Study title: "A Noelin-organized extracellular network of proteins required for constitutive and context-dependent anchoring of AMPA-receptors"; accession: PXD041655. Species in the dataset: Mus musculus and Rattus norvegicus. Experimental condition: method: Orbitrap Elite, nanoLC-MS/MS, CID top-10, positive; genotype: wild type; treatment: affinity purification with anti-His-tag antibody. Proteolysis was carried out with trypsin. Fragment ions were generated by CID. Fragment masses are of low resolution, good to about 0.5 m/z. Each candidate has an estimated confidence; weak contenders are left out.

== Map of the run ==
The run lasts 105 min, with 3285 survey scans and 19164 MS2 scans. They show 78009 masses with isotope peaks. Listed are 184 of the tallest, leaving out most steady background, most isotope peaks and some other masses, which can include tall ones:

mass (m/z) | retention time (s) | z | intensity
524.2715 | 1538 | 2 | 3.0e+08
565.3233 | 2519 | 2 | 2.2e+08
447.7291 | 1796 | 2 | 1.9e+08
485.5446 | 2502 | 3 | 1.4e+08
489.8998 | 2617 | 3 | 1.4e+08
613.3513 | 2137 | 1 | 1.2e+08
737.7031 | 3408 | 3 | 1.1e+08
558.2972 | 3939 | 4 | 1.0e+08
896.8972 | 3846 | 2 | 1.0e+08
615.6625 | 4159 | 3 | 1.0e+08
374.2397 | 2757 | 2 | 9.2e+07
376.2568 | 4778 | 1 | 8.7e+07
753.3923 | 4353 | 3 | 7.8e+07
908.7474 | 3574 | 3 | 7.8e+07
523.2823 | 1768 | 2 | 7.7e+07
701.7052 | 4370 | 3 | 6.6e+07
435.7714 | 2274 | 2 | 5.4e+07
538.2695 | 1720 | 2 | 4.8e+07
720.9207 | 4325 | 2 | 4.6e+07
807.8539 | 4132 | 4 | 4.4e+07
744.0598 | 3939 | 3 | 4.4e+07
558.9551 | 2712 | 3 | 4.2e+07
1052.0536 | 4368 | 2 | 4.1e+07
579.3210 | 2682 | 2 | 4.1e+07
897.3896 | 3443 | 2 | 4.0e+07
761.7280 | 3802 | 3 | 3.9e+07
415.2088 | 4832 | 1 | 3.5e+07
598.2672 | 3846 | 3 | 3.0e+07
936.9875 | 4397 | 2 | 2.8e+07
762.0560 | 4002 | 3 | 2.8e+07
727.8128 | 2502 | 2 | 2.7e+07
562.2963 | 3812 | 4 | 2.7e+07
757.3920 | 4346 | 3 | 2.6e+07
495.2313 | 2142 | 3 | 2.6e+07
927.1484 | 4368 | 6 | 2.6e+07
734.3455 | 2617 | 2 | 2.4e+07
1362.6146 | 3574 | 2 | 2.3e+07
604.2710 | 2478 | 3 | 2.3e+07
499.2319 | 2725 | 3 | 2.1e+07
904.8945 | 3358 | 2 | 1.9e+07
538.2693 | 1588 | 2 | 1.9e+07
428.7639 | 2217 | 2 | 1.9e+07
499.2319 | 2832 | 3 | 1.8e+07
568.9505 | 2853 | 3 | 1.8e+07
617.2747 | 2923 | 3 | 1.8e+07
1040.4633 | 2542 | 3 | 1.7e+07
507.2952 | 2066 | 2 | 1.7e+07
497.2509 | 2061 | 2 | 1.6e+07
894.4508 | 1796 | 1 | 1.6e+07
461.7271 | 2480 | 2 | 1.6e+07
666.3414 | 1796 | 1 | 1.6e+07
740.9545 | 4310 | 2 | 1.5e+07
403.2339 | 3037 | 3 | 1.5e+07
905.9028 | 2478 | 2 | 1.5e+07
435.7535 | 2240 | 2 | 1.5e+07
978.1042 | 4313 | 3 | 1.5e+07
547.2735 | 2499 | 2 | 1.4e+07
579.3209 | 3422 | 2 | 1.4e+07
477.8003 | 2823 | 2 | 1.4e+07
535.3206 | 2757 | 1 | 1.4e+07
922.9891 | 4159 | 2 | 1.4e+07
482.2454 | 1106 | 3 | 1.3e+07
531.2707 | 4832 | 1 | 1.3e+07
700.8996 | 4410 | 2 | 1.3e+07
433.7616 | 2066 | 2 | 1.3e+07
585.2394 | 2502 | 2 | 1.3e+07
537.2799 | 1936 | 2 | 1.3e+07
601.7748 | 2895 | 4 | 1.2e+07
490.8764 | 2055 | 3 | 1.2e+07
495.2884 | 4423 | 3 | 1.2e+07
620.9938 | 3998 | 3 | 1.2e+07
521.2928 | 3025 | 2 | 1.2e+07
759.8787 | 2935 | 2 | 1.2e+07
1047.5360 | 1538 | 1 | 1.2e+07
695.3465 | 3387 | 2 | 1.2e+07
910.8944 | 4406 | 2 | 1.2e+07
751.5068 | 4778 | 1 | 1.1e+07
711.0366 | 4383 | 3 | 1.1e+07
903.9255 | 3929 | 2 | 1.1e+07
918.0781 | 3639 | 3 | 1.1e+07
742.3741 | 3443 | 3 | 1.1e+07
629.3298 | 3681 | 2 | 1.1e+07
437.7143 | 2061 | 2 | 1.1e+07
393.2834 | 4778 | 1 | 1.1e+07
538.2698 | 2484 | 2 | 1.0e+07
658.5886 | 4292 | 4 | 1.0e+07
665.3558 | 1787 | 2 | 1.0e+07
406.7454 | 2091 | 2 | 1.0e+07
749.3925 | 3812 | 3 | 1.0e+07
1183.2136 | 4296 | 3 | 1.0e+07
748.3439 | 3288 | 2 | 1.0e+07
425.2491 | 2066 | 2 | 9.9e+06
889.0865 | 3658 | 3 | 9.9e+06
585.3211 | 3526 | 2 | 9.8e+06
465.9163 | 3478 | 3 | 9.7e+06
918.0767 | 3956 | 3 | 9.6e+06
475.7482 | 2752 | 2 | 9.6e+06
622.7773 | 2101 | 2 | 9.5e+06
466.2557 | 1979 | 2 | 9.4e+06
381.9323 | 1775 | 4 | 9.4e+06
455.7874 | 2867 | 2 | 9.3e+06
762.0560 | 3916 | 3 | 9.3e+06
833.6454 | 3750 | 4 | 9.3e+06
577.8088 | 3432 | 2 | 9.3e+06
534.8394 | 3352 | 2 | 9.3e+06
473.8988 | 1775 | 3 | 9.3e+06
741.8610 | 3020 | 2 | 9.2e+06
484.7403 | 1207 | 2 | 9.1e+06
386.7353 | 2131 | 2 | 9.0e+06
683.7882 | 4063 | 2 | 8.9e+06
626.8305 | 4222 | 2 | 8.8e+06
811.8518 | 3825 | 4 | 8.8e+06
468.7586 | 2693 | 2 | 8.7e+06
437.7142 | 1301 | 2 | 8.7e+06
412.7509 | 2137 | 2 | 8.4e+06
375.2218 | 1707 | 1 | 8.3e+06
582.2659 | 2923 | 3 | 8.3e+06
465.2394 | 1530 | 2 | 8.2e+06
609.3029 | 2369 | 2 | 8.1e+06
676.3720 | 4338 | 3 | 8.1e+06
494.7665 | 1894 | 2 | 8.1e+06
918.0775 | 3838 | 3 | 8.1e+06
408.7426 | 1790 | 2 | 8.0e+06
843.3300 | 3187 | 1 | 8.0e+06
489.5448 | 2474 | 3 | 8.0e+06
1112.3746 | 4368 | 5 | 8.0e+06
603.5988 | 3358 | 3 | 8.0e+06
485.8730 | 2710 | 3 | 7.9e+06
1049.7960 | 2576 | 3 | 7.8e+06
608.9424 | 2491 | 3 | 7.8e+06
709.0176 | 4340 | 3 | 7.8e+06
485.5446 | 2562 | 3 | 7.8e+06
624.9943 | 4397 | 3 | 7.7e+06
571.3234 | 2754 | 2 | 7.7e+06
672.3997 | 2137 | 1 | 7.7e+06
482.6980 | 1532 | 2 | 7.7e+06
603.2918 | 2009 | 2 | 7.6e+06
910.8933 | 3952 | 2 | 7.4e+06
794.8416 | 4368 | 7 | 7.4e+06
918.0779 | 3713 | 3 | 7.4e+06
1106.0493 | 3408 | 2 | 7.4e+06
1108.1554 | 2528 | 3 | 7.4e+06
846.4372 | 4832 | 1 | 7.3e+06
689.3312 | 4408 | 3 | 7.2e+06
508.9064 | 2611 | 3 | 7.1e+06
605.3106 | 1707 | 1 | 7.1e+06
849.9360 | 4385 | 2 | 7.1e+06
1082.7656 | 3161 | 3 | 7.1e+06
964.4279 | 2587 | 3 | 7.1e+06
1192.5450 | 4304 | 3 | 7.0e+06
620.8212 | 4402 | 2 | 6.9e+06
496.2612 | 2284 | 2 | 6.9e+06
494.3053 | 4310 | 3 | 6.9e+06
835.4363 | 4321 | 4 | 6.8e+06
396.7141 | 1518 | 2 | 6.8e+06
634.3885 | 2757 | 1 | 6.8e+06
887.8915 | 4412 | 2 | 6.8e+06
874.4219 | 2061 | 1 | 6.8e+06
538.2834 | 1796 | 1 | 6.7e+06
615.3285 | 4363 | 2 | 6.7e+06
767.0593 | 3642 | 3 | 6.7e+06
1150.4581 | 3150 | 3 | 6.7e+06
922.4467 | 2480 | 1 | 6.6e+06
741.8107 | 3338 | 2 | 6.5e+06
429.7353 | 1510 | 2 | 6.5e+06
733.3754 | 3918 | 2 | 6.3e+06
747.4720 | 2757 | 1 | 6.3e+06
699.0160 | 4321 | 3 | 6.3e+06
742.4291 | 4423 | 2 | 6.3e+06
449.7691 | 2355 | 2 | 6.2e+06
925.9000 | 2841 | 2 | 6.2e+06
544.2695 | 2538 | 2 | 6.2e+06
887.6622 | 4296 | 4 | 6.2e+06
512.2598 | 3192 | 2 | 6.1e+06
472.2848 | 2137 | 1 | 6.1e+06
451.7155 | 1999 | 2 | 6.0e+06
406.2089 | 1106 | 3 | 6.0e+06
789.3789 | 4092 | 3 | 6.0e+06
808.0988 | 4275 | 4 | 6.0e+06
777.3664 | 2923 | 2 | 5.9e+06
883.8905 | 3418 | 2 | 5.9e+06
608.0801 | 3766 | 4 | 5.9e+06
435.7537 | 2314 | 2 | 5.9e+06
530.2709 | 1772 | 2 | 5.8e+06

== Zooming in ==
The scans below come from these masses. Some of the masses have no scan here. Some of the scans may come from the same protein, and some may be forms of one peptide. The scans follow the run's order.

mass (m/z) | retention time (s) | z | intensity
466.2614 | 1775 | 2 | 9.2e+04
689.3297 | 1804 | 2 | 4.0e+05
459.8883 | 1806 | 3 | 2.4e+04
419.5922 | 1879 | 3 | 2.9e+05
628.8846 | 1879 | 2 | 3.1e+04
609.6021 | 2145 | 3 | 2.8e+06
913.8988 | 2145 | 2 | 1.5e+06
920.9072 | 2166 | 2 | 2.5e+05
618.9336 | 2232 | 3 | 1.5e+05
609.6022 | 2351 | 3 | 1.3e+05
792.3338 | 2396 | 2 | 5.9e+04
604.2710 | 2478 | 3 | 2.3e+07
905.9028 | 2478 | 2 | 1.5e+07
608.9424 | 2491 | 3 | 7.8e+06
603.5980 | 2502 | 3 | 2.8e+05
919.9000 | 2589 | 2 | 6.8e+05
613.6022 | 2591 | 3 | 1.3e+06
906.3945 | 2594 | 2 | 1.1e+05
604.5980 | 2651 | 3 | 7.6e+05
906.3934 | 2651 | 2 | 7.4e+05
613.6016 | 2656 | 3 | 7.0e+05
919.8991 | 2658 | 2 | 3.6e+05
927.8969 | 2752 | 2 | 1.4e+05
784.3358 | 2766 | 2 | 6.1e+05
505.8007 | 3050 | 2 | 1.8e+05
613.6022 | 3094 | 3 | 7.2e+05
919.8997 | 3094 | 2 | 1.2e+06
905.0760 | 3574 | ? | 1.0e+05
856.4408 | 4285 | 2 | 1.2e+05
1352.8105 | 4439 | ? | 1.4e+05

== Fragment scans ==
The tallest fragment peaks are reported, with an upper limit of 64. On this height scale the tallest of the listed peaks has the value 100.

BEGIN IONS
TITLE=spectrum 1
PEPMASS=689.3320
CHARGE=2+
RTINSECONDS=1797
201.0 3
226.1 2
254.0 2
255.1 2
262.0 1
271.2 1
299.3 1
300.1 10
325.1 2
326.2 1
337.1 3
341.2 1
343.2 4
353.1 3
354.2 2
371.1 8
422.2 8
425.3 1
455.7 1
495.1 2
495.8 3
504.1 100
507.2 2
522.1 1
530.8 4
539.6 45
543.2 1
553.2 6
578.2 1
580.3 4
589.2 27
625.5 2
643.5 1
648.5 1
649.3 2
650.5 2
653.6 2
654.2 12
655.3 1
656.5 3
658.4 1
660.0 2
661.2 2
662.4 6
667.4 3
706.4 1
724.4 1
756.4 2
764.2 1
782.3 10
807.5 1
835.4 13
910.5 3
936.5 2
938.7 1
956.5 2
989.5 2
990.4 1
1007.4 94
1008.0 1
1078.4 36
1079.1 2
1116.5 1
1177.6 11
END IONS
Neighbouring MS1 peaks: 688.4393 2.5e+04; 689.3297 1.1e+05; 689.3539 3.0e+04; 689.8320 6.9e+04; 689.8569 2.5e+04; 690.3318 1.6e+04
Assignments:
  422.2 y3 +C(cam)SR
  553.2 y4 +M
  654.2 y5 +T
  782.3 y6 +Q
  910.5 y7 +Q
  1007.4 y8 +P
  504.1 y8(2+)
  1078.4 y9 +A
  539.6 y9(2+)
  1177.6 y10 +V
  589.2 y10(2+)
  201.0 b2 +TV
  300.1 b3 +V
  371.1 b4 +A
  530.8 y9-H2O(2+)
  580.3 y10-H2O(2+)
  353.1 b4-H2O
  343.2 a4
  655.3 y5 isotope
Best hit: TVVAPQQTMC(cam)SR
Probability correct: 99%

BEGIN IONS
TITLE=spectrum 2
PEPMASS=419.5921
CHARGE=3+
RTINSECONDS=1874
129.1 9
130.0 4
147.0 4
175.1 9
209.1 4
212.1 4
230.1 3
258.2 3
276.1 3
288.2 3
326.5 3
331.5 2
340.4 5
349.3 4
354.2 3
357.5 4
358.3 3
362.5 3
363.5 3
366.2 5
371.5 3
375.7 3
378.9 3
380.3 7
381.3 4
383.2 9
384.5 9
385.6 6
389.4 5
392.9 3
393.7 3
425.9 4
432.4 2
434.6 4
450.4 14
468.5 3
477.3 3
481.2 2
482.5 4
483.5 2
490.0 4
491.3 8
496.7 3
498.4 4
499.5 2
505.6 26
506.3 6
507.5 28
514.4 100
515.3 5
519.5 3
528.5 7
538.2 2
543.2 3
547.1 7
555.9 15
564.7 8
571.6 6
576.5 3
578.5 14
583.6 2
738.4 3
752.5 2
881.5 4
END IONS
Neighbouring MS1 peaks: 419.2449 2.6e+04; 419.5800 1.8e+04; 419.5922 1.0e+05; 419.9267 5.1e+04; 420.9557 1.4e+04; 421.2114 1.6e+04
Assignments:
  147.0 y1 +K
  276.1 y2 +E
  450.4 y7(2+)
  514.4 y8(2+) +Q
  578.5 y9(2+) +K
  230.1 b2 +TK
  555.9 b9(2+)
  129.1 y1-H2O
  258.2 y2-H2O
  505.6 y8-H2O(2+)
Best hit: TKQLRQLLEK
Probability correct: 99%

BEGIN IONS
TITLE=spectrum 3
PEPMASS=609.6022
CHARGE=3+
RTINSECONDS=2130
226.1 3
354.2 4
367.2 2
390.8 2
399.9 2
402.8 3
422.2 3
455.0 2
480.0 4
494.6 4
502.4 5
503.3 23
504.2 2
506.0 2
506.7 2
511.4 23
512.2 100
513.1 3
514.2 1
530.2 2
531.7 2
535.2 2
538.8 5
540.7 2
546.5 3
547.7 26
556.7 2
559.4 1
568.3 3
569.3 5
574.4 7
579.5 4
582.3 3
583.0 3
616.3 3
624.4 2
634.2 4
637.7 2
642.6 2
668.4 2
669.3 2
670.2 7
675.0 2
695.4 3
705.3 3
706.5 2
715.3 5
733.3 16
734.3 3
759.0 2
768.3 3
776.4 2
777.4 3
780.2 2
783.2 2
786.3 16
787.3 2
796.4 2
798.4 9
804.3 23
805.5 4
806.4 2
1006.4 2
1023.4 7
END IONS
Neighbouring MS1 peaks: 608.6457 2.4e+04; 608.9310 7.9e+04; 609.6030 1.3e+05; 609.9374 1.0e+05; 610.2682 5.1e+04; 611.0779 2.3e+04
Assignments:
  422.2 y3 +C(cam)SR
  569.3 y4 +M(ox)
  670.2 y5 +T
  798.4 y6 +Q
  1023.4 y8 +PQ
  512.2 y8(2+)
  547.7 y9(2+) +A
  777.4 y13(2+)
  535.2 b4
  634.2 b5 +V
  733.3 b6 +V
  804.3 b7 +A
  402.8 b7(2+)
  1006.4 y8-NH3
  503.3 y8-H2O(2+)
  616.3 b5-H2O
  715.3 b6-H2O
  786.3 b7-H2O
  734.3 b6 isotope
  787.3 b7-H2O isotope
  805.5 b7 isotope
Best hit: C(cam)IC(cam)TVVAPQQTM(ox)C(cam)SR
Probability correct: 99%

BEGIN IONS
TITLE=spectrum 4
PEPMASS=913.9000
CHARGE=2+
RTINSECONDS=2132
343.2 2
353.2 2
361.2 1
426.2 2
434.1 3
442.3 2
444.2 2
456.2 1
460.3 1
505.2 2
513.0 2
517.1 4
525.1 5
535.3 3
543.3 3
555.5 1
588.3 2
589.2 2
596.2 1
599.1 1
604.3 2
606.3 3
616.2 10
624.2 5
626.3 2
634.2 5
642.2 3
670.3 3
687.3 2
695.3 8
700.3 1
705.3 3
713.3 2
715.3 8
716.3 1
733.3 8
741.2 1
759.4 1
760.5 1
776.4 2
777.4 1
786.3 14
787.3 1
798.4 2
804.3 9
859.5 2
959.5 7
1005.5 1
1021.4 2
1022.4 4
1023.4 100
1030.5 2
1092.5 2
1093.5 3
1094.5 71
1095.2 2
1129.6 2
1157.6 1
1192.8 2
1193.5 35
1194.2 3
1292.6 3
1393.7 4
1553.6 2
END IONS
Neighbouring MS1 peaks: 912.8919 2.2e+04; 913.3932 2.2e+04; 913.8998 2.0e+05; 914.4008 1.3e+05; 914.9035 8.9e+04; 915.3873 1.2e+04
The same neutral mass as scan 3, in a different charge state and at about the same time. The peaks in common include that scan's b4, b5, b6, b7, y5, y6 and y8.
Assignments:
  670.3 y5
  798.4 y6 +Q
  1023.4 y8 +PQ
  1094.5 y9 +A
  1193.5 y10 +V
  1292.6 y11 +V
  1393.7 y12 +T
  1553.6 y13 +C(cam)
  434.1 b3 +C(cam)IC(cam)
  535.3 b4 +T
  634.2 b5 +V
  733.3 b6 +V
  804.3 b7 +A
  1157.6 b10 +PQQ
  517.1 b4-H2O
  616.2 b5-H2O
  715.3 b6-H2O
  786.3 b7-H2O
  606.3 a5
  705.3 a6
  776.4 a7
  716.3 b6-H2O isotope
  787.3 b7-H2O isotope
Best hit: C(cam)IC(cam)TVVAPQQTM(ox)C(cam)SR
Probability correct: 99%

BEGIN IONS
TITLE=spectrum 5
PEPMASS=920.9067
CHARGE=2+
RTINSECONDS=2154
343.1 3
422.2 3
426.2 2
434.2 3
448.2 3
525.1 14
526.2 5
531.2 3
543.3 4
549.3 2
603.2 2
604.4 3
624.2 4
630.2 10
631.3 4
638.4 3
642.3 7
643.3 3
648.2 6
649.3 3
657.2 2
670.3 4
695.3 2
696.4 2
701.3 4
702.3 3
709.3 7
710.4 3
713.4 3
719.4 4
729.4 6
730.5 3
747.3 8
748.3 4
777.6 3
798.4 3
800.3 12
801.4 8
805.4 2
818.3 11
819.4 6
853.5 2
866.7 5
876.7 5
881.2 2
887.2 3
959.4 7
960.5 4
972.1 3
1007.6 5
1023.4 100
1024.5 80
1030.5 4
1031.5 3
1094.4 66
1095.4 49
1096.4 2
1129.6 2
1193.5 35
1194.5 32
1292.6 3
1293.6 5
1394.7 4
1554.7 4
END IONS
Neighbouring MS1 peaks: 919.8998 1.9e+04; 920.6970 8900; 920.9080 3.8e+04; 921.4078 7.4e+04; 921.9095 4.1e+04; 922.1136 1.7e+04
Against scan 4, the neutral mass is about 14.01 Da heavier. Recurring here: that scan's y5, y6, y8, y9, y10 and y11. Moved by the same mass: scan 4's b3 to 448.2, b4 to 549.3, b5 to 648.2, b6 to 747.3, b7 to 818.3.
Assignments:
  422.2 y3 +C(cam)SR
  670.3 y5 +TM(ox)
  798.4 y6 +Q
  1023.4 y8 +PQ
  1094.4 y9 +A
  1193.5 y10 +V
  1292.6 y11 +V
  448.2 b3 +C(pam)IC(cam)
  549.3 b4 +T
  648.2 b5 +V
  747.3 b6 +V
  818.3 b7 +A
  531.2 b4-H2O
  630.2 b5-H2O
  800.3 b7-H2O
  719.4 a6
  631.3 b5-H2O isotope
  748.3 b6 isotope
  801.4 b7-H2O isotope
  819.4 b7 isotope
  1024.5 y8 isotope
  1095.4 y9 isotope
  1194.5 y10 isotope
Best hit: C(pam)IC(cam)TVVAPQQTM(ox)C(cam)SR
Probability correct: 75%
Lower-ranked matches: something else (confidence 25%)

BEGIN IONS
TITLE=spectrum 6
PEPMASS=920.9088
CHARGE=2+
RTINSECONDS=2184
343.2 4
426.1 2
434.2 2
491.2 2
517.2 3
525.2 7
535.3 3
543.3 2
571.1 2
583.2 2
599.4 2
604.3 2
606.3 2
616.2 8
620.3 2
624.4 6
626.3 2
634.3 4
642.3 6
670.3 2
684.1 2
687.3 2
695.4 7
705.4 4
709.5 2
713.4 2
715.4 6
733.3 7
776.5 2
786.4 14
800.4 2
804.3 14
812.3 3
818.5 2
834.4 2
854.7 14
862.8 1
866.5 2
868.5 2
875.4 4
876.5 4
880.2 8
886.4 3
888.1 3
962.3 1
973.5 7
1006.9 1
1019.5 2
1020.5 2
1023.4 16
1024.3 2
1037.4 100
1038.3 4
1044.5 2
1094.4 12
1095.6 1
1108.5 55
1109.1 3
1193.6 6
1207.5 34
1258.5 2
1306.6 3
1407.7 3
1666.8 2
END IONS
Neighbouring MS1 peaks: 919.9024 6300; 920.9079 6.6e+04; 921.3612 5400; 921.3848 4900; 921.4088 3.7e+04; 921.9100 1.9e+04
Compared with scan 4, this peptide measures about 14.02 Da heavier. Shared peaks include that scan's b3, b4, b5, b6 and b7. Moved by the same mass: scan 4's y5 to 684.1, y6 to 812.3, y8 to 1037.4, y9 to 1108.5, y10 to 1207.5.
Assignments:
  583.2 y4
  684.1 y5 +T
  812.3 y6 +Q
  1037.4 y8 +PQ
  1108.5 y9 +A
  1207.5 y10 +V
  1306.6 y11 +V
  1407.7 y12 +T
  434.2 b3 +C(cam)IC(cam)
  535.3 b4 +T
  634.3 b5 +V
  733.3 b6 +V
  804.3 b7 +A
  1258.5 b11
  1666.8 b14 +M(ox)C(pam)S
  1019.5 y8-H2O
  695.4 y12-H2O(2+)
  517.2 b4-H2O
  616.2 b5-H2O
  715.4 b6-H2O
  786.4 b7-H2O
  705.4 a6
  1020.5 y8-H2O isotope
  1038.3 y8 isotope
Best hit: C(cam)IC(cam)TVVAPQQTM(ox)C(pam)SR
Probability correct: 75%
Lower-ranked matches: something else (confidence 25%)

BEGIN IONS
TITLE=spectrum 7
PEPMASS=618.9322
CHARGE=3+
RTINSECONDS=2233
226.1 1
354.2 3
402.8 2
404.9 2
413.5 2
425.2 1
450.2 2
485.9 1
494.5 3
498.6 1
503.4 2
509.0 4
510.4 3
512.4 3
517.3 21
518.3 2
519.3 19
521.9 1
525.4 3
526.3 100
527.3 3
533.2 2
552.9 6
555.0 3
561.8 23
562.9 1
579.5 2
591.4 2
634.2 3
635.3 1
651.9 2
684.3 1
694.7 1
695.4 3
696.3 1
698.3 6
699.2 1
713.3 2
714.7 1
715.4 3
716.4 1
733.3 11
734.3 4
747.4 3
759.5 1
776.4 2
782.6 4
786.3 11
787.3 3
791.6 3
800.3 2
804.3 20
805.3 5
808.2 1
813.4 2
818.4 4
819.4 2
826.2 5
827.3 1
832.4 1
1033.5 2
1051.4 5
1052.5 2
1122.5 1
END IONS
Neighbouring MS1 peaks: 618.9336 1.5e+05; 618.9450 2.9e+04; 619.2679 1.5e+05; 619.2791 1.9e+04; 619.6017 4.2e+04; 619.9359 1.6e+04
Against scan 4, the neutral mass is about 27.99 Da heavier. Recurring here: that scan's b5, b6 and b7. Moved by the same mass: that scan's y5 to 698.3, y6 to 826.2, y8 to 1051.4, y9 to 1122.5.
Assignments:
  450.2 y3 +C(cam)S(fo)R
  698.3 y5 +TM(ox)
  826.2 y6 +Q
  1051.4 y8 +PQ
  526.3 y8(2+)
  1122.5 y9 +A
  561.8 y9(2+)
  791.6 y13(2+)
  634.2 b5
  733.3 b6 +V
  804.3 b7 +A
  402.8 b7(2+)
  579.5 b10(2+) +PQQ
  517.3 y8-H2O(2+)
  715.4 b6-H2O
  786.3 b7-H2O
  635.3 b5 isotope
  699.2 y5 isotope
  716.4 b6-H2O isotope
  734.3 b6 isotope
  787.3 b7-H2O isotope
  805.3 b7 isotope
  827.3 y6 isotope
  1052.5 y8 isotope
Best hit: C(cam)IC(cam)TVVAPQQTM(ox)C(cam)S(fo)R
Probability correct: 80%
Lower-ranked matches: C(cam)IC(cam)TVVAPQQT(fo)M(ox)C(cam)SR (confidence 5%); something else (confidence 15%)

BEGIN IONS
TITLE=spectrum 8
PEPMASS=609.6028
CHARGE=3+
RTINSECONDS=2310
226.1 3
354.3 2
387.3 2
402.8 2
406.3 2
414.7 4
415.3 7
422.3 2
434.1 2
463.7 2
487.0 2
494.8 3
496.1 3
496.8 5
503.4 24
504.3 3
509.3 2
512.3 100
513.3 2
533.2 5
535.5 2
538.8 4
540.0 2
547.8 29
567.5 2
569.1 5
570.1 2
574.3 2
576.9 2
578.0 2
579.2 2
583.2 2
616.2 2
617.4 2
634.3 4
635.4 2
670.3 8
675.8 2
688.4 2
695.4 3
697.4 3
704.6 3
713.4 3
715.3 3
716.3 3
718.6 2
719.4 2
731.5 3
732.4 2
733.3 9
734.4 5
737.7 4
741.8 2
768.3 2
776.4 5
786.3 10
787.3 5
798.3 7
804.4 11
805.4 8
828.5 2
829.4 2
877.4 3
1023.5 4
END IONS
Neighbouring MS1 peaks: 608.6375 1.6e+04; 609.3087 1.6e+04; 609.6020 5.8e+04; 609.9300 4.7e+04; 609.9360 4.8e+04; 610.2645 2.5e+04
The same neutral mass as scan 4, in a different charge state, but 3 min later. The peaks in common include that scan's b3, b5, b6, b7, y5, y6 and y8.
Assignments:
  422.3 y3 +C(cam)SR
  670.3 y5 +TM(ox)
  798.3 y6 +Q
  1023.5 y8 +PQ
  512.3 y8(2+)
  547.8 y9(2+) +A
  697.4 y12(2+) +TVV
  434.1 b3 +C(cam)IC(cam)
  634.3 b5 +TV
  733.3 b6 +V
  804.4 b7 +A
  503.4 y8-H2O(2+)
  616.2 b5-H2O
  715.3 b6-H2O
  786.3 b7-H2O
  734.4 b6 isotope
  787.3 b7-H2O isotope
Best hit: C(cam)IC(cam)TVVAPQQTM(ox)C(cam)SR
Probability correct: 99%

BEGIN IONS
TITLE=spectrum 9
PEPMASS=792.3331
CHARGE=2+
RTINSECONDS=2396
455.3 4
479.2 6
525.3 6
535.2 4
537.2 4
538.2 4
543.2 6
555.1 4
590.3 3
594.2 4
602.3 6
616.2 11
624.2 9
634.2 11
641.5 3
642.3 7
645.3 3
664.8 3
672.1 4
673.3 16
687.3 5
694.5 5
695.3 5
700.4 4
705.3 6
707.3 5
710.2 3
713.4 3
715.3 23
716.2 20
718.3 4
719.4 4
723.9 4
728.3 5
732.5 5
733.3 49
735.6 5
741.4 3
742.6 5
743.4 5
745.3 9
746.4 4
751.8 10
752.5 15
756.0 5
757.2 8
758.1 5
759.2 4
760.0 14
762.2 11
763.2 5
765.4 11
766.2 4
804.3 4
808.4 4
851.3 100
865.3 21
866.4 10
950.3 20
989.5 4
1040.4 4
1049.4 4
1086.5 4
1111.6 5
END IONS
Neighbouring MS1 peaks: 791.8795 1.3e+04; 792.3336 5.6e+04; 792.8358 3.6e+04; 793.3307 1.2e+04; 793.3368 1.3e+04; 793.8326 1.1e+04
Against scan 3, this peptide measures about 243.13 Da lighter. Recurring here: scan 3's b4, b5, b6 and b7. Shifted by that mass: that scan's y6 to 555.1 (y4 here).
Assignments:
  555.1 y4
  851.3 y7 +APQ
  950.3 y8 +V
  1049.4 y9 +V
  535.2 b4
  634.2 b5 +V
  733.3 b6 +V
  804.3 b7 +A
  537.2 y4-H2O
  538.2 y4-NH3
  762.2 y6-H2O
  616.2 b5-H2O
  715.3 b6-H2O
Best hit: C(cam)IC(cam)TVVAPQQTM(ox)C(cam)
Probability correct: 70%
Lower-ranked matches: something else (confidence 30%)

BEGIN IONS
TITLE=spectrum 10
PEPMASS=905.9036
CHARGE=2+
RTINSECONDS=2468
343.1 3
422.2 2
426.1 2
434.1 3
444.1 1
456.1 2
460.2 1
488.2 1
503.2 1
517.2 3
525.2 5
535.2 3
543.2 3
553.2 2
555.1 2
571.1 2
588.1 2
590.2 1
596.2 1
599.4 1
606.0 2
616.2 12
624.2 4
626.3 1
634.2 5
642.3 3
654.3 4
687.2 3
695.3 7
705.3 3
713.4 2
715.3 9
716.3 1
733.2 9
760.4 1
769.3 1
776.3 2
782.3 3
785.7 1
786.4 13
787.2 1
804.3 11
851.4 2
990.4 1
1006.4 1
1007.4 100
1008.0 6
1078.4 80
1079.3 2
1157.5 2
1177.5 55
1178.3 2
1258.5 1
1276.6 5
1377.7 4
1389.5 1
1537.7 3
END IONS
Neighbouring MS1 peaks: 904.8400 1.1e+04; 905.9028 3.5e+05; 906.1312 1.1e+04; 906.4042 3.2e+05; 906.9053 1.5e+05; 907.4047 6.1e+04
Compared with scan 3, this peptide measures about 15.99 Da lighter. The peaks in common include that scan's b5, b6, b7 and y3. Shifted by that mass: scan 3's y4 to 553.2, y5 to 654.3, y6 to 782.3, y8 to 1007.4.
Assignments:
  422.2 y3 +C(cam)SR
  553.2 y4 +M
  654.3 y5 +T
  782.3 y6 +Q
  1007.4 y8 +PQ
  1078.4 y9 +A
  1177.5 y10 +V
  1276.6 y11 +V
  1377.7 y12 +T
  1537.7 y13 +C(cam)
  434.1 b3 +C(cam)IC(cam)
  634.2 b5 +TV
  733.2 b6 +V
  804.3 b7 +A
  1157.5 b10 +PQQ
  517.2 b4-H2O
  616.2 b5-H2O
  715.3 b6-H2O
  786.4 b7-H2O
  705.3 a6
  716.3 b6-H2O isotope
  787.2 b7-H2O isotope
  1079.3 y9 isotope
  1178.3 y10 isotope
Best hit: C(cam)IC(cam)TVVAPQQTMC(cam)SR
Probability correct: 99%

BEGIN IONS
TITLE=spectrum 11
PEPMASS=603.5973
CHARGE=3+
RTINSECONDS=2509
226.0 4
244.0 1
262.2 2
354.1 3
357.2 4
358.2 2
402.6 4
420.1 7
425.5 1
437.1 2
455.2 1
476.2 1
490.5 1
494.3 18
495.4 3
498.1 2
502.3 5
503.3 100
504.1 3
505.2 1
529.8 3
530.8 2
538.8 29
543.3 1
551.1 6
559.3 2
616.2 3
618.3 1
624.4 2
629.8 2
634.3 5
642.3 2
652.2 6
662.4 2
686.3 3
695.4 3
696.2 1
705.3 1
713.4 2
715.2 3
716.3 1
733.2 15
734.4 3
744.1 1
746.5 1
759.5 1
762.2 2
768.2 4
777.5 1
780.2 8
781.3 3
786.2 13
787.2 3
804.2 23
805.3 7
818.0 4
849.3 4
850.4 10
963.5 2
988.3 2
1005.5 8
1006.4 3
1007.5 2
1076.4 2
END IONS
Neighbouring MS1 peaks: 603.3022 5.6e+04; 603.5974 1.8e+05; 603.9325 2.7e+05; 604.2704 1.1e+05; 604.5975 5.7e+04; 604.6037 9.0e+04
Against scan 3, the neutral mass is about 18.01 Da lighter. Recurring here: scan 3's b5, b6, b7 and b7(2+). Shifted by that mass, divided by the ion's charge: that scan's y4 to 551.1, y5 to 652.2, y6 to 780.2, y8 to 1005.5, y8(2+) to 503.3.
Assignments:
  551.1 y4
  652.2 y5 +T
  780.2 y6 +Q
  1005.5 y8 +PQ
  503.3 y8(2+)
  1076.4 y9 +A
  538.8 y9(2+)
  768.2 y13(2+)
  634.3 b5
  733.2 b6 +V
  804.2 b7 +A
  402.6 b7(2+)
  629.8 b11(2+)
  818.0 b14(2+) +M(ox)C(cam)S(-h2o)
  494.3 y8-H2O(2+)
  616.2 b5-H2O
  715.2 b6-H2O
  786.2 b7-H2O
  716.3 b6-H2O isotope
  734.4 b6 isotope
  781.3 y6 isotope
  787.2 b7-H2O isotope
  805.3 b7 isotope
  1006.4 y8 isotope
Best hit: C(cam)IC(cam)TVVAPQQTM(ox)C(cam)S(-h2o)R
Probability correct: 85%
Lower-ranked matches: C(cam)IC(cam)TVVAPQQT(-h2o)M(ox)C(cam)SR (confidence 5%)

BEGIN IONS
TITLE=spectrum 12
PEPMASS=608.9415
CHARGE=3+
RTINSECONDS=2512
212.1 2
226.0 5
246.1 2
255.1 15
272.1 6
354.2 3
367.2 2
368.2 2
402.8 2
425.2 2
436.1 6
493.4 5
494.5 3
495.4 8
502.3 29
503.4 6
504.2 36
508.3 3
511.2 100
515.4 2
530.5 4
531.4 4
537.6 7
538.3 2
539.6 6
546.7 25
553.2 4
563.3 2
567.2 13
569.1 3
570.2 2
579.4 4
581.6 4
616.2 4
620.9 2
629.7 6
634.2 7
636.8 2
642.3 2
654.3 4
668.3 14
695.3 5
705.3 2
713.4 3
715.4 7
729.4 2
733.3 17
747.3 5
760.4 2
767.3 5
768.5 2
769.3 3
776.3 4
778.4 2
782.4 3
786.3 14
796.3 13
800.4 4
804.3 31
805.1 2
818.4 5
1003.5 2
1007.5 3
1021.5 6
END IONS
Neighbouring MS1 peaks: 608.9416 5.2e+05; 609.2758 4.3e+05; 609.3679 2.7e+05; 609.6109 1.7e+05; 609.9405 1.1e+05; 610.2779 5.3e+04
Compared with scan 10, the neutral mass is about 14.01 Da heavier. The peaks in common include scan 10's b5, b6 and b7. Shifted by that mass: that scan's y3 to 436.1, y4 to 567.2, y5 to 668.3, y6 to 796.3, y8 to 1021.5.
Assignments:
  436.1 y3 +C(pam)SR
  567.2 y4 +M
  668.3 y5 +T
  796.3 y6 +Q
  1021.5 y8 +PQ
  511.2 y8(2+)
  546.7 y9(2+) +A
  634.2 b5
  733.3 b6 +V
  804.3 b7 +A
  629.7 b11(2+)
  695.3 b12(2+) +M
  502.3 y8-H2O(2+)
  616.2 b5-H2O
  786.3 b7-H2O
  246.1 a2
Best hit: C(cam)IC(cam)TVVAPQQTMC(pam)SR
Probability correct: 75%
Lower-ranked matches: something else (confidence 25%)

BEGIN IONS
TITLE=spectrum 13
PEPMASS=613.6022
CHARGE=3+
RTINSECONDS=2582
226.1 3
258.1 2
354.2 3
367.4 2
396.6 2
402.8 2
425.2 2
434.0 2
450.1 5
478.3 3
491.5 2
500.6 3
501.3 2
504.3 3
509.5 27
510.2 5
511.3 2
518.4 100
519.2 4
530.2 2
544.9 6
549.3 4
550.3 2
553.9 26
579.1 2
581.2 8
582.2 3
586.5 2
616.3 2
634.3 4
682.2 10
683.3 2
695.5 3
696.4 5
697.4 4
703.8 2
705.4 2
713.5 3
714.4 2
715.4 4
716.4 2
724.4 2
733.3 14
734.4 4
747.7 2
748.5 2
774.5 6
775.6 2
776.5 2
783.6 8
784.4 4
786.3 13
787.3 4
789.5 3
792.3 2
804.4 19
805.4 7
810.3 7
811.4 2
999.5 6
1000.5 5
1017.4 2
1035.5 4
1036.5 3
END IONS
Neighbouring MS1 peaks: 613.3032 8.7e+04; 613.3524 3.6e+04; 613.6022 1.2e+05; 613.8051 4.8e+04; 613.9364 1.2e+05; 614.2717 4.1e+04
Compared with scan 10, the neutral mass is about 27.99 Da heavier. The peaks in common include that scan's b5, b6 and b7. Moved by the same mass: scan 10's y3 to 450.1, y4 to 581.2, y5 to 682.2, y6 to 810.3, y8 to 1035.5.
Assignments:
  450.1 y3 +C(cam)S(fo)R
  581.2 y4 +M
  682.2 y5 +T
  810.3 y6 +Q
  1035.5 y8 +PQ
  518.4 y8(2+)
  553.9 y9(2+) +A
  634.3 b5
  733.3 b6 +V
  804.4 b7 +A
  792.3 y6-H2O
  509.5 y8-H2O(2+)
  616.3 b5-H2O
  715.4 b6-H2O
  786.3 b7-H2O
  582.2 y4 isotope
  683.3 y5 isotope
  716.4 b6-H2O isotope
  734.4 b6 isotope
  787.3 b7-H2O isotope
  805.4 b7 isotope
  811.4 y6 isotope
  1036.5 y8 isotope
Best hit: C(cam)IC(cam)TVVAPQQTMC(cam)S(fo)R
Probability correct: 90%

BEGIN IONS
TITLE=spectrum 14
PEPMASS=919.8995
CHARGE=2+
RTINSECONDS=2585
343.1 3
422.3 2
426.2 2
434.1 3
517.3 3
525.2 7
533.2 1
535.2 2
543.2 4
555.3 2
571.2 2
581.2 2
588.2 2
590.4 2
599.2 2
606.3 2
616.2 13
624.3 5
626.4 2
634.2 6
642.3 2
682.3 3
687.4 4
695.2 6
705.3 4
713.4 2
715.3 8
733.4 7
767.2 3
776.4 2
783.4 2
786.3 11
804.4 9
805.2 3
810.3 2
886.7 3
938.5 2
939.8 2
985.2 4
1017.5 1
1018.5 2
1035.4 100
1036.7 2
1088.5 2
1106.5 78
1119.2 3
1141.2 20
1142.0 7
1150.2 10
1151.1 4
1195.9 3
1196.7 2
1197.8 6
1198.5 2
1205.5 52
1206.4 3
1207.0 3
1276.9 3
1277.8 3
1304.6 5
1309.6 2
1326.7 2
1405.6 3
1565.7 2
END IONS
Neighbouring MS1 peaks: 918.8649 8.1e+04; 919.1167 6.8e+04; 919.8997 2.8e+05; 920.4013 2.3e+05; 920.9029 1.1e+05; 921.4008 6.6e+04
The same neutral mass as scan 13, in a different charge state and at about the same time. The peaks in common include that scan's b5, b6, b7, y4, y5, y6 and y8.
Assignments:
  581.2 y4
  682.3 y5 +T
  810.3 y6 +Q
  1035.4 y8 +PQ
  1106.5 y9 +A
  1205.5 y10 +V
  1304.6 y11 +V
  1405.6 y12 +T
  1565.7 y13 +C(cam)
  434.1 b3 +C(cam)IC(cam)
  634.2 b5 +TV
  733.4 b6 +V
  804.4 b7 +A
  1088.5 y9-H2O
  517.3 b4-H2O
  616.2 b5-H2O
  715.3 b6-H2O
  786.3 b7-H2O
  705.3 a6
  1206.4 y10 isotope
Best hit: C(cam)IC(cam)TVVAPQQTMC(cam)S(fo)R
Probability correct: 75%
Lower-ranked matches: C(cam)IC(cam)TVVAPQQT(fo)MC(cam)SR (confidence 10%); something else (confidence 15%)

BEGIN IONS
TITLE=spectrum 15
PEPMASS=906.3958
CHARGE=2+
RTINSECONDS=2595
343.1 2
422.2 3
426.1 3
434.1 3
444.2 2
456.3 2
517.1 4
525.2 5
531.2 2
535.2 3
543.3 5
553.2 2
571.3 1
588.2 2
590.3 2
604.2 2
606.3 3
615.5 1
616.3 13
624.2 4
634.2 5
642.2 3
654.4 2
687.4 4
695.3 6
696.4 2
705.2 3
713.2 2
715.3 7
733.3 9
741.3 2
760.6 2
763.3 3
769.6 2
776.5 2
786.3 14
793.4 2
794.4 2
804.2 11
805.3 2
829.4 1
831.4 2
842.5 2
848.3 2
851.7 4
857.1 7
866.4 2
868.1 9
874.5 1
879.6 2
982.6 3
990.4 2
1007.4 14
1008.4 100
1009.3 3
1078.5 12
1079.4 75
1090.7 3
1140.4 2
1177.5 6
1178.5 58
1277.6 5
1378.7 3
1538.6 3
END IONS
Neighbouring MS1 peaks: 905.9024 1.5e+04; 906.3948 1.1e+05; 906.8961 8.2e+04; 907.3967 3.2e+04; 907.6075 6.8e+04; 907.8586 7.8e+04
Compared with scan 10, this peptide measures about 0.98 Da heavier. Shared peaks include scan 10's b3, b5, b6, b7, y3, y4 and y5.
Assignments:
  422.2 y3 +C(cam)SR
  553.2 y4 +M
  654.4 y5 +T
  1008.4 y8 +PQQ(deam)
  1079.4 y9 +A
  1178.5 y10 +V
  1277.6 y11 +V
  1378.7 y12 +T
  1538.6 y13 +C(cam)
  434.1 b3 +C(cam)IC(cam)
  634.2 b5 +TV
  733.3 b6 +V
  804.2 b7 +A
  517.1 b4-H2O
  616.3 b5-H2O
  715.3 b6-H2O
  786.3 b7-H2O
  606.3 a5
  705.2 a6
  805.3 b7 isotope
  1009.3 y8 isotope
Best hit: C(cam)IC(cam)TVVAPQQ(deam)TMC(cam)SR
Probability correct: 55%
Lower-ranked matches: C(cam)IC(cam)TVVAPQ(deam)QTMC(cam)SR (confidence 40%)

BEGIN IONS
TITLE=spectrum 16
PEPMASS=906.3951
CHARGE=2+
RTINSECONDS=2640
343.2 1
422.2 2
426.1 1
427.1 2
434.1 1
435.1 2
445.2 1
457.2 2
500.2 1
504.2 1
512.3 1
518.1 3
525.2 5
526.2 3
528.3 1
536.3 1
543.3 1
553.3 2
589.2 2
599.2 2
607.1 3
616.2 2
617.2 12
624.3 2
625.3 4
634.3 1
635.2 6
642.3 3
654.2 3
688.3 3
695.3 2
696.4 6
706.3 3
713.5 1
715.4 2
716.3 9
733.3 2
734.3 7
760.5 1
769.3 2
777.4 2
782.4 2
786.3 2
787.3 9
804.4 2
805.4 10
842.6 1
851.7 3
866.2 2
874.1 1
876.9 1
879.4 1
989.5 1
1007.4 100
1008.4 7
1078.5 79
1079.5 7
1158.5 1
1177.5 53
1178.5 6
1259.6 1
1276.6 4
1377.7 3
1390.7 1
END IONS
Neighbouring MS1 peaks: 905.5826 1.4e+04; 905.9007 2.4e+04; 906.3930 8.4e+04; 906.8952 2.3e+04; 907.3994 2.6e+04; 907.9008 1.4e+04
Assignments: none
Best hit: no peptide assigned

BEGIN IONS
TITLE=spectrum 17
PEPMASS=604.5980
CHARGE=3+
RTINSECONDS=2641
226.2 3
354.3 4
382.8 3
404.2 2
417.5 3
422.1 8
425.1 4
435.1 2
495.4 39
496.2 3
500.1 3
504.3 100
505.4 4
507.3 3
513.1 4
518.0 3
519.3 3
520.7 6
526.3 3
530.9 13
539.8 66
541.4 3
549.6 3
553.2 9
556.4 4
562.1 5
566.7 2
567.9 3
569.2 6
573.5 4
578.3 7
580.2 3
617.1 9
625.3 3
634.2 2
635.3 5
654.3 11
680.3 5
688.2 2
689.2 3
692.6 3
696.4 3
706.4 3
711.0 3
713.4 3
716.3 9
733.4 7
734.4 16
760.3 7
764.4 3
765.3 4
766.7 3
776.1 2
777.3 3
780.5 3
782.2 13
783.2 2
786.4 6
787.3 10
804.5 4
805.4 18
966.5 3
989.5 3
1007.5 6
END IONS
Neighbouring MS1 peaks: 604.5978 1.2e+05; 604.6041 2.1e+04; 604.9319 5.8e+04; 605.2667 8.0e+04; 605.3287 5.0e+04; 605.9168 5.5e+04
Assignments: none
Best hit: unknown

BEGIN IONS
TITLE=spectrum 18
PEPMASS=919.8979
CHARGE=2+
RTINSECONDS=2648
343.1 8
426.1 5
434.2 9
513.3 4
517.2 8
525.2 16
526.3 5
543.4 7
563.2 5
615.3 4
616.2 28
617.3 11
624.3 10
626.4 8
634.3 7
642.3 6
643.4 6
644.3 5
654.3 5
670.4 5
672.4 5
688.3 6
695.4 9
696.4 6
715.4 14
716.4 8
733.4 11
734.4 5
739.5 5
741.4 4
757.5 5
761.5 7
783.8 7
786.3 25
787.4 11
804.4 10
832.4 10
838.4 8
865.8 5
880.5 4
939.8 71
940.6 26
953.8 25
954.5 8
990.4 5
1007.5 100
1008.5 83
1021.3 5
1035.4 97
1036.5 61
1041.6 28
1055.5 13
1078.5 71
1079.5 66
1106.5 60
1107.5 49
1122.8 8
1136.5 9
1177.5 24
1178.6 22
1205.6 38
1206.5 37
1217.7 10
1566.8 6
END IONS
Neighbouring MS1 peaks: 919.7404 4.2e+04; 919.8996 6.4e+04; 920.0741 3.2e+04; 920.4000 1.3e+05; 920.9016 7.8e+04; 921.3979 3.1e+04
Assignments:
  1035.4 y8
  1106.5 y9 +A
  1205.6 y10 +V
  434.2 b3 +C(cam)IC(cam)
  634.3 b5 +TV
  733.4 b6 +V
  804.4 b7 +A
  563.2 y4-H2O
  517.2 b4-H2O
  616.2 b5-H2O
  715.4 b6-H2O
  786.3 b7-H2O
  617.3 b5-H2O isotope
  716.4 b6-H2O isotope
  734.4 b6 isotope
  787.4 b7-H2O isotope
  1036.5 y8 isotope
  1107.5 y9 isotope
Best hit: C(cam)IC(cam)TVVAPQQTMC(cam)S(fo)R
Probability correct: 25%
Lower-ranked matches: C(cam)IC(cam)TVVAPQQT(fo)MC(cam)SR (confidence 10%); something else (confidence 65%)

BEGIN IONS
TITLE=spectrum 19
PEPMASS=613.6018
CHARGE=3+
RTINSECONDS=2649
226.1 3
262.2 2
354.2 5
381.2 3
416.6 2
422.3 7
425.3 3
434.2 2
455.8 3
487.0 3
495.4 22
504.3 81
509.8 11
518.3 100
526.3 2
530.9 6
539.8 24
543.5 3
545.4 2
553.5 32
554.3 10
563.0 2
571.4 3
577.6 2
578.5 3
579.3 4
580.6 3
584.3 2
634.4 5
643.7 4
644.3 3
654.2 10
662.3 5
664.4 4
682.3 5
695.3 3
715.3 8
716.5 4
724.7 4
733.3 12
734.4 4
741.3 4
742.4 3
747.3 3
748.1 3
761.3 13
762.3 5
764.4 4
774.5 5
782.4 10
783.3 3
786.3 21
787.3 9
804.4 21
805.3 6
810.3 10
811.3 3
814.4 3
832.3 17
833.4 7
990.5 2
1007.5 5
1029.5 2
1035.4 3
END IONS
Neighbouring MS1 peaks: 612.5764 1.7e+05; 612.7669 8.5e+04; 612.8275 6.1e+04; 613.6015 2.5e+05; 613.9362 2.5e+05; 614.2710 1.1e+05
Against scan 10, this peptide measures about 27.99 Da heavier. Shared peaks include that scan's b3, y3, y4, y5, y6 and y8. Moved by the same mass: scan 10's b5 to 662.3, b6 to 761.3, b7 to 832.3.
Assignments:
  262.2 y2 +SR
  422.3 y3 +C(cam)
  553.5 y4 +M
  654.2 y5 +T
  782.4 y6 +Q
  455.8 y7(2+) +Q
  1007.5 y8 +P
  504.3 y8(2+)
  539.8 y9(2+) +A
  434.2 b3 +C(cam)IC(cam)
  662.3 b5 +T(fo)V
  761.3 b6 +V
  832.3 b7 +A
  495.4 y8-H2O(2+)
  733.3 a6
  762.3 b6 isotope
  833.4 b7 isotope
Best hit: C(cam)IC(cam)T(fo)VVAPQQTMC(cam)SR
Probability correct: 65%
Lower-ranked matches: (fo)-C(cam)IC(cam)TVVAPQQTMC(cam)SR (confidence 20%); something else (confidence 15%)

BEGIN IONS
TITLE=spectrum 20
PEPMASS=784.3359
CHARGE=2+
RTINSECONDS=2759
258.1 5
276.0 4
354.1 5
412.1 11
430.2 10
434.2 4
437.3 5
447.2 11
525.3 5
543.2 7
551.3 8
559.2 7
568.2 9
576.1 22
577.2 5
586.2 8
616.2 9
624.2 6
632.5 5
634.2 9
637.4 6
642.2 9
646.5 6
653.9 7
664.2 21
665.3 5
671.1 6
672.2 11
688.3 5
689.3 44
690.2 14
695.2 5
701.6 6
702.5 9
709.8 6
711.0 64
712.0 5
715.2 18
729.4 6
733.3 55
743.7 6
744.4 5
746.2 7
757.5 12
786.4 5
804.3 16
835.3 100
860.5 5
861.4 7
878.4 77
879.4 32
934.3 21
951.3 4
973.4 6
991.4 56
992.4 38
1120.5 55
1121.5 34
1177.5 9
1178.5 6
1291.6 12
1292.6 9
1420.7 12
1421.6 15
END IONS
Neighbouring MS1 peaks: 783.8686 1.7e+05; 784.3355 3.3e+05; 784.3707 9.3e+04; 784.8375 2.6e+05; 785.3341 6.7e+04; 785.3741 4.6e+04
Compared with scan 10, this peptide measures about 243.14 Da lighter. Shared peaks include scan 10's b3, b5, b6 and b7. Shifted by that mass: scan 10's y9 to 835.3 (y7 here), y10 to 934.3 (y8 here).
Assignments:
  835.3 y7
  934.3 y8 +V
  434.2 b3 +C(cam)IC(cam)
  634.2 b5 +TV
  733.3 b6 +V
  804.3 b7 +A
  746.2 y6-H2O
  616.2 b5-H2O
  715.2 b6-H2O
  786.4 b7-H2O
Best hit: C(cam)IC(cam)TVVAPQQTMC(cam)
Probability correct: 65%
Lower-ranked matches: something else (confidence 35%)

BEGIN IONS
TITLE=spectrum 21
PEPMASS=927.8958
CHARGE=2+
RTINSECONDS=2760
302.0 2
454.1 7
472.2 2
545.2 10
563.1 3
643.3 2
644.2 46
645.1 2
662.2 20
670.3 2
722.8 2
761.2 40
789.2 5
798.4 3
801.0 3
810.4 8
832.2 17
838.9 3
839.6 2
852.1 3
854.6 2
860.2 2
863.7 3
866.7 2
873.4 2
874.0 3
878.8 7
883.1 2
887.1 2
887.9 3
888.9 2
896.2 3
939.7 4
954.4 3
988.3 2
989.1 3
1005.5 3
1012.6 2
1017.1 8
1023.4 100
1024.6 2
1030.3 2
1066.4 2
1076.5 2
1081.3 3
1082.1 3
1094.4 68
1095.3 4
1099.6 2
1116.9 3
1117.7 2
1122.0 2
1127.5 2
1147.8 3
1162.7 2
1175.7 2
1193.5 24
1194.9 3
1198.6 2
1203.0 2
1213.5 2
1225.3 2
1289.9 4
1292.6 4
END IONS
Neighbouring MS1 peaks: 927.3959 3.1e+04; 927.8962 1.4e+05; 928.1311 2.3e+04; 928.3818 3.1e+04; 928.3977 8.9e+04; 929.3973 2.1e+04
Against scan 8, this peptide measures about 27.99 Da heavier. Shared peaks include that scan's y5, y6 and y8. Moved by the same mass: scan 8's b5 to 662.2, b6 to 761.2, b7 to 832.2.
Assignments:
  670.3 y5
  798.4 y6 +Q
  1023.4 y8 +PQ
  1094.4 y9 +A
  1193.5 y10 +V
  1292.6 y11 +V
  302.0 b2 +(fo)-C(cam)I
  563.1 b4 +C(cam)T
  662.2 b5 +V
  761.2 b6 +V
  832.2 b7 +A
  545.2 b4-H2O
  644.2 b5-H2O
  645.1 b5-H2O isotope
  1024.6 y8 isotope
  1095.3 y9 isotope
Best hit: (fo)-C(cam)IC(cam)TVVAPQQTM(ox)C(cam)SR
Probability correct: 85%
Lower-ranked matches: something else (confidence 15%)

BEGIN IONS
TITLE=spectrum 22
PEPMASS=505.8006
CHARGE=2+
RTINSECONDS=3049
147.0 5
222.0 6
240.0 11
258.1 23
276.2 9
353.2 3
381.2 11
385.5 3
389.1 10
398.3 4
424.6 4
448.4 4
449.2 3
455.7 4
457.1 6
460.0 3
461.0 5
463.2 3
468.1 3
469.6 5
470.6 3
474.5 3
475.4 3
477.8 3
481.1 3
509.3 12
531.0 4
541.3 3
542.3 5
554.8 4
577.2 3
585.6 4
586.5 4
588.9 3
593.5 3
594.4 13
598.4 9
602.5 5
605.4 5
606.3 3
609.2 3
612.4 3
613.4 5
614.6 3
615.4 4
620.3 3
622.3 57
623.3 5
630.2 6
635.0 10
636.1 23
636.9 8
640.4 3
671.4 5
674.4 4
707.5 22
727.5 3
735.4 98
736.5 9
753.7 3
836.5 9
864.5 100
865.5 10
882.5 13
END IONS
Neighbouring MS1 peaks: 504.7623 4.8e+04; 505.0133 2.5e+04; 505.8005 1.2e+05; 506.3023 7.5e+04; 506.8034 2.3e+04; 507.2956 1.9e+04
Assignments:
  147.0 y1 +K
  276.2 y2 +E
  389.1 y3 +L
  381.2 b3 +(pyro)-QLR
  509.3 b4 +Q
  622.3 b5 +L
  735.4 b6 +L
  864.5 b7 +E
  258.1 y2-H2O
  612.4 y5-H2O
  613.4 y5-NH3
  882.5 y7-NH3
  605.4 b5-NH3
  353.2 a3
  594.4 a5
  606.3 b5-NH3 isotope
  623.3 b5 isotope
  736.5 b6 isotope
  865.5 b7 isotope
Best hit: (pyro)-QLRQLLEK
Probability correct: 98%

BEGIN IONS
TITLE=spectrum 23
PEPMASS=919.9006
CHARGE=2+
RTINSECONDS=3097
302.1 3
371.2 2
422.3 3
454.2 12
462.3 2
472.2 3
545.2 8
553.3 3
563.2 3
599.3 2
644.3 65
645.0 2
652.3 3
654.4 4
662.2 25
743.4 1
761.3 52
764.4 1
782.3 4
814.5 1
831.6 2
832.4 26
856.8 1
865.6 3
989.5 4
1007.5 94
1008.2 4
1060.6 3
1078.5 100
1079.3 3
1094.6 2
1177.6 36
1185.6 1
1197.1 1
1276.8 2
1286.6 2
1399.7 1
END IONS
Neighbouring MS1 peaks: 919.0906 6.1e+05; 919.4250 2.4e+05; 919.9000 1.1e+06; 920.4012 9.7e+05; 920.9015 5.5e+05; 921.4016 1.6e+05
Against scan 21, the neutral mass is about 15.99 Da lighter. The peaks in common include scan 21's b2, b4, b5, b6 and b7. Moved by the same mass: scan 21's y5 to 654.4, y6 to 782.3, y8 to 1007.5, y9 to 1078.5, y10 to 1177.6.
Assignments:
  422.3 y3 +C(cam)SR
  553.3 y4 +M
  654.4 y5 +T
  782.3 y6 +Q
  1007.5 y8 +PQ
  1078.5 y9 +A
  1177.6 y10 +V
  1276.8 y11 +V
  302.1 b2 +(fo)-C(cam)I
  462.3 b3 +C(cam)
  563.2 b4 +T
  662.2 b5 +V
  761.3 b6 +V
  832.4 b7 +A
  1185.6 b10 +PQQ
  1286.6 b11 +T
  989.5 y8-H2O
  1060.6 y9-H2O
  545.2 b4-H2O
  644.3 b5-H2O
  743.4 b6-H2O
  814.5 b7-H2O
  1399.7 b12-H2O
  1079.3 y9 isotope
Best hit: (fo)-C(cam)IC(cam)TVVAPQQTMC(cam)SR
Probability correct: 85%
Lower-ranked matches: something else (confidence 15%)

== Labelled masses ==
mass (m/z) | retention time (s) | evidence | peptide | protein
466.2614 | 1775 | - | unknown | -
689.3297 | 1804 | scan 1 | TVVAPQQTMC(cam)SR | Olfm1
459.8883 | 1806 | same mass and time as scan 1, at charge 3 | TVVAPQQTMC(cam)SR | Olfm1
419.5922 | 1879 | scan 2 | TKQLRQLLEK | Olfm1
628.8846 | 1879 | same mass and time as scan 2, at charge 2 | TKQLRQLLEK | Olfm1
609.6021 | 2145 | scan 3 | C(cam)IC(cam)TVVAPQQTM(ox)C(cam)SR | Olfm1
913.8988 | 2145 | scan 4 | C(cam)IC(cam)TVVAPQQTM(ox)C(cam)SR | Olfm1
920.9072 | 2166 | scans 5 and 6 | C(pam)IC(cam)TVVAPQQTM(ox)C(cam)SR (uncertain) | Olfm1, if the peptide is right
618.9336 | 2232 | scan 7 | C(cam)IC(cam)TVVAPQQTM(ox)C(cam)S(fo)R (site uncertain) | Olfm1
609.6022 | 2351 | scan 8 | C(cam)IC(cam)TVVAPQQTM(ox)C(cam)SR | Olfm1
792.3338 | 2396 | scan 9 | C(cam)IC(cam)TVVAPQQTM(ox)C(cam) (uncertain) | Olfm1, if the peptide is right
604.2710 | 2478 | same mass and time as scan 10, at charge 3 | C(cam)IC(cam)TVVAPQQTMC(cam)SR | Olfm1
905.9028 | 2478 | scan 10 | C(cam)IC(cam)TVVAPQQTMC(cam)SR | Olfm1
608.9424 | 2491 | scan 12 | C(cam)IC(cam)TVVAPQQTMC(pam)SR (uncertain) | Olfm1, if the peptide is right
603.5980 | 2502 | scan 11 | C(cam)IC(cam)TVVAPQQTM(ox)C(cam)S(-h2o)R (site uncertain) | Olfm1
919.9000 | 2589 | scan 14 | C(cam)IC(cam)TVVAPQQTMC(cam)S(fo)R (site uncertain) | Olfm1
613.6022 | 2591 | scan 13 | C(cam)IC(cam)TVVAPQQTMC(cam)S(fo)R | Olfm1
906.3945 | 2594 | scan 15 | C(cam)IC(cam)TVVAPQQ(deam)TMC(cam)SR (site uncertain) | Olfm1
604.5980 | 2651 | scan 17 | unknown | -
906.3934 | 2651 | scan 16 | unknown | -
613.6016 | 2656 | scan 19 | C(cam)IC(cam)T(fo)VVAPQQTMC(cam)SR (site uncertain) | Olfm1
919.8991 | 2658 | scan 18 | C(cam)IC(cam)TVVAPQQTMC(cam)S(fo)R (only a guess) | Olfm1, if the peptide is right
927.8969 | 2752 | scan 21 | (fo)-C(cam)IC(cam)TVVAPQQTM(ox)C(cam)SR | Olfm1
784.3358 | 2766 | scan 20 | C(cam)IC(cam)TVVAPQQTMC(cam) (uncertain) | Olfm1, if the peptide is right
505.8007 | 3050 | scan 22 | (pyro)-QLRQLLEK | Olfm1 (or a close relative)
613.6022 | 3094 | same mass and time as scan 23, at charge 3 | (fo)-C(cam)IC(cam)TVVAPQQTMC(cam)SR | Olfm1
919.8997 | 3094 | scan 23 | (fo)-C(cam)IC(cam)TVVAPQQTMC(cam)SR | Olfm1
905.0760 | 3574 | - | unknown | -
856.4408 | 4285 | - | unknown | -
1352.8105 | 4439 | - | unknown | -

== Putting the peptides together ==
- Scans 1, 2, 3, 4, 7, 8, 10, 11, 13, 14, 15, 19, 21, 22 and 23: 4 peptides of Noelin (Olfm1, O88998). These scans cover residues 73-87 and 91-100 of its 485 residues. 1 of the peptides could also come from a close relative. Scans 5, 6, 9, 12, 18 and 20 may belong here too.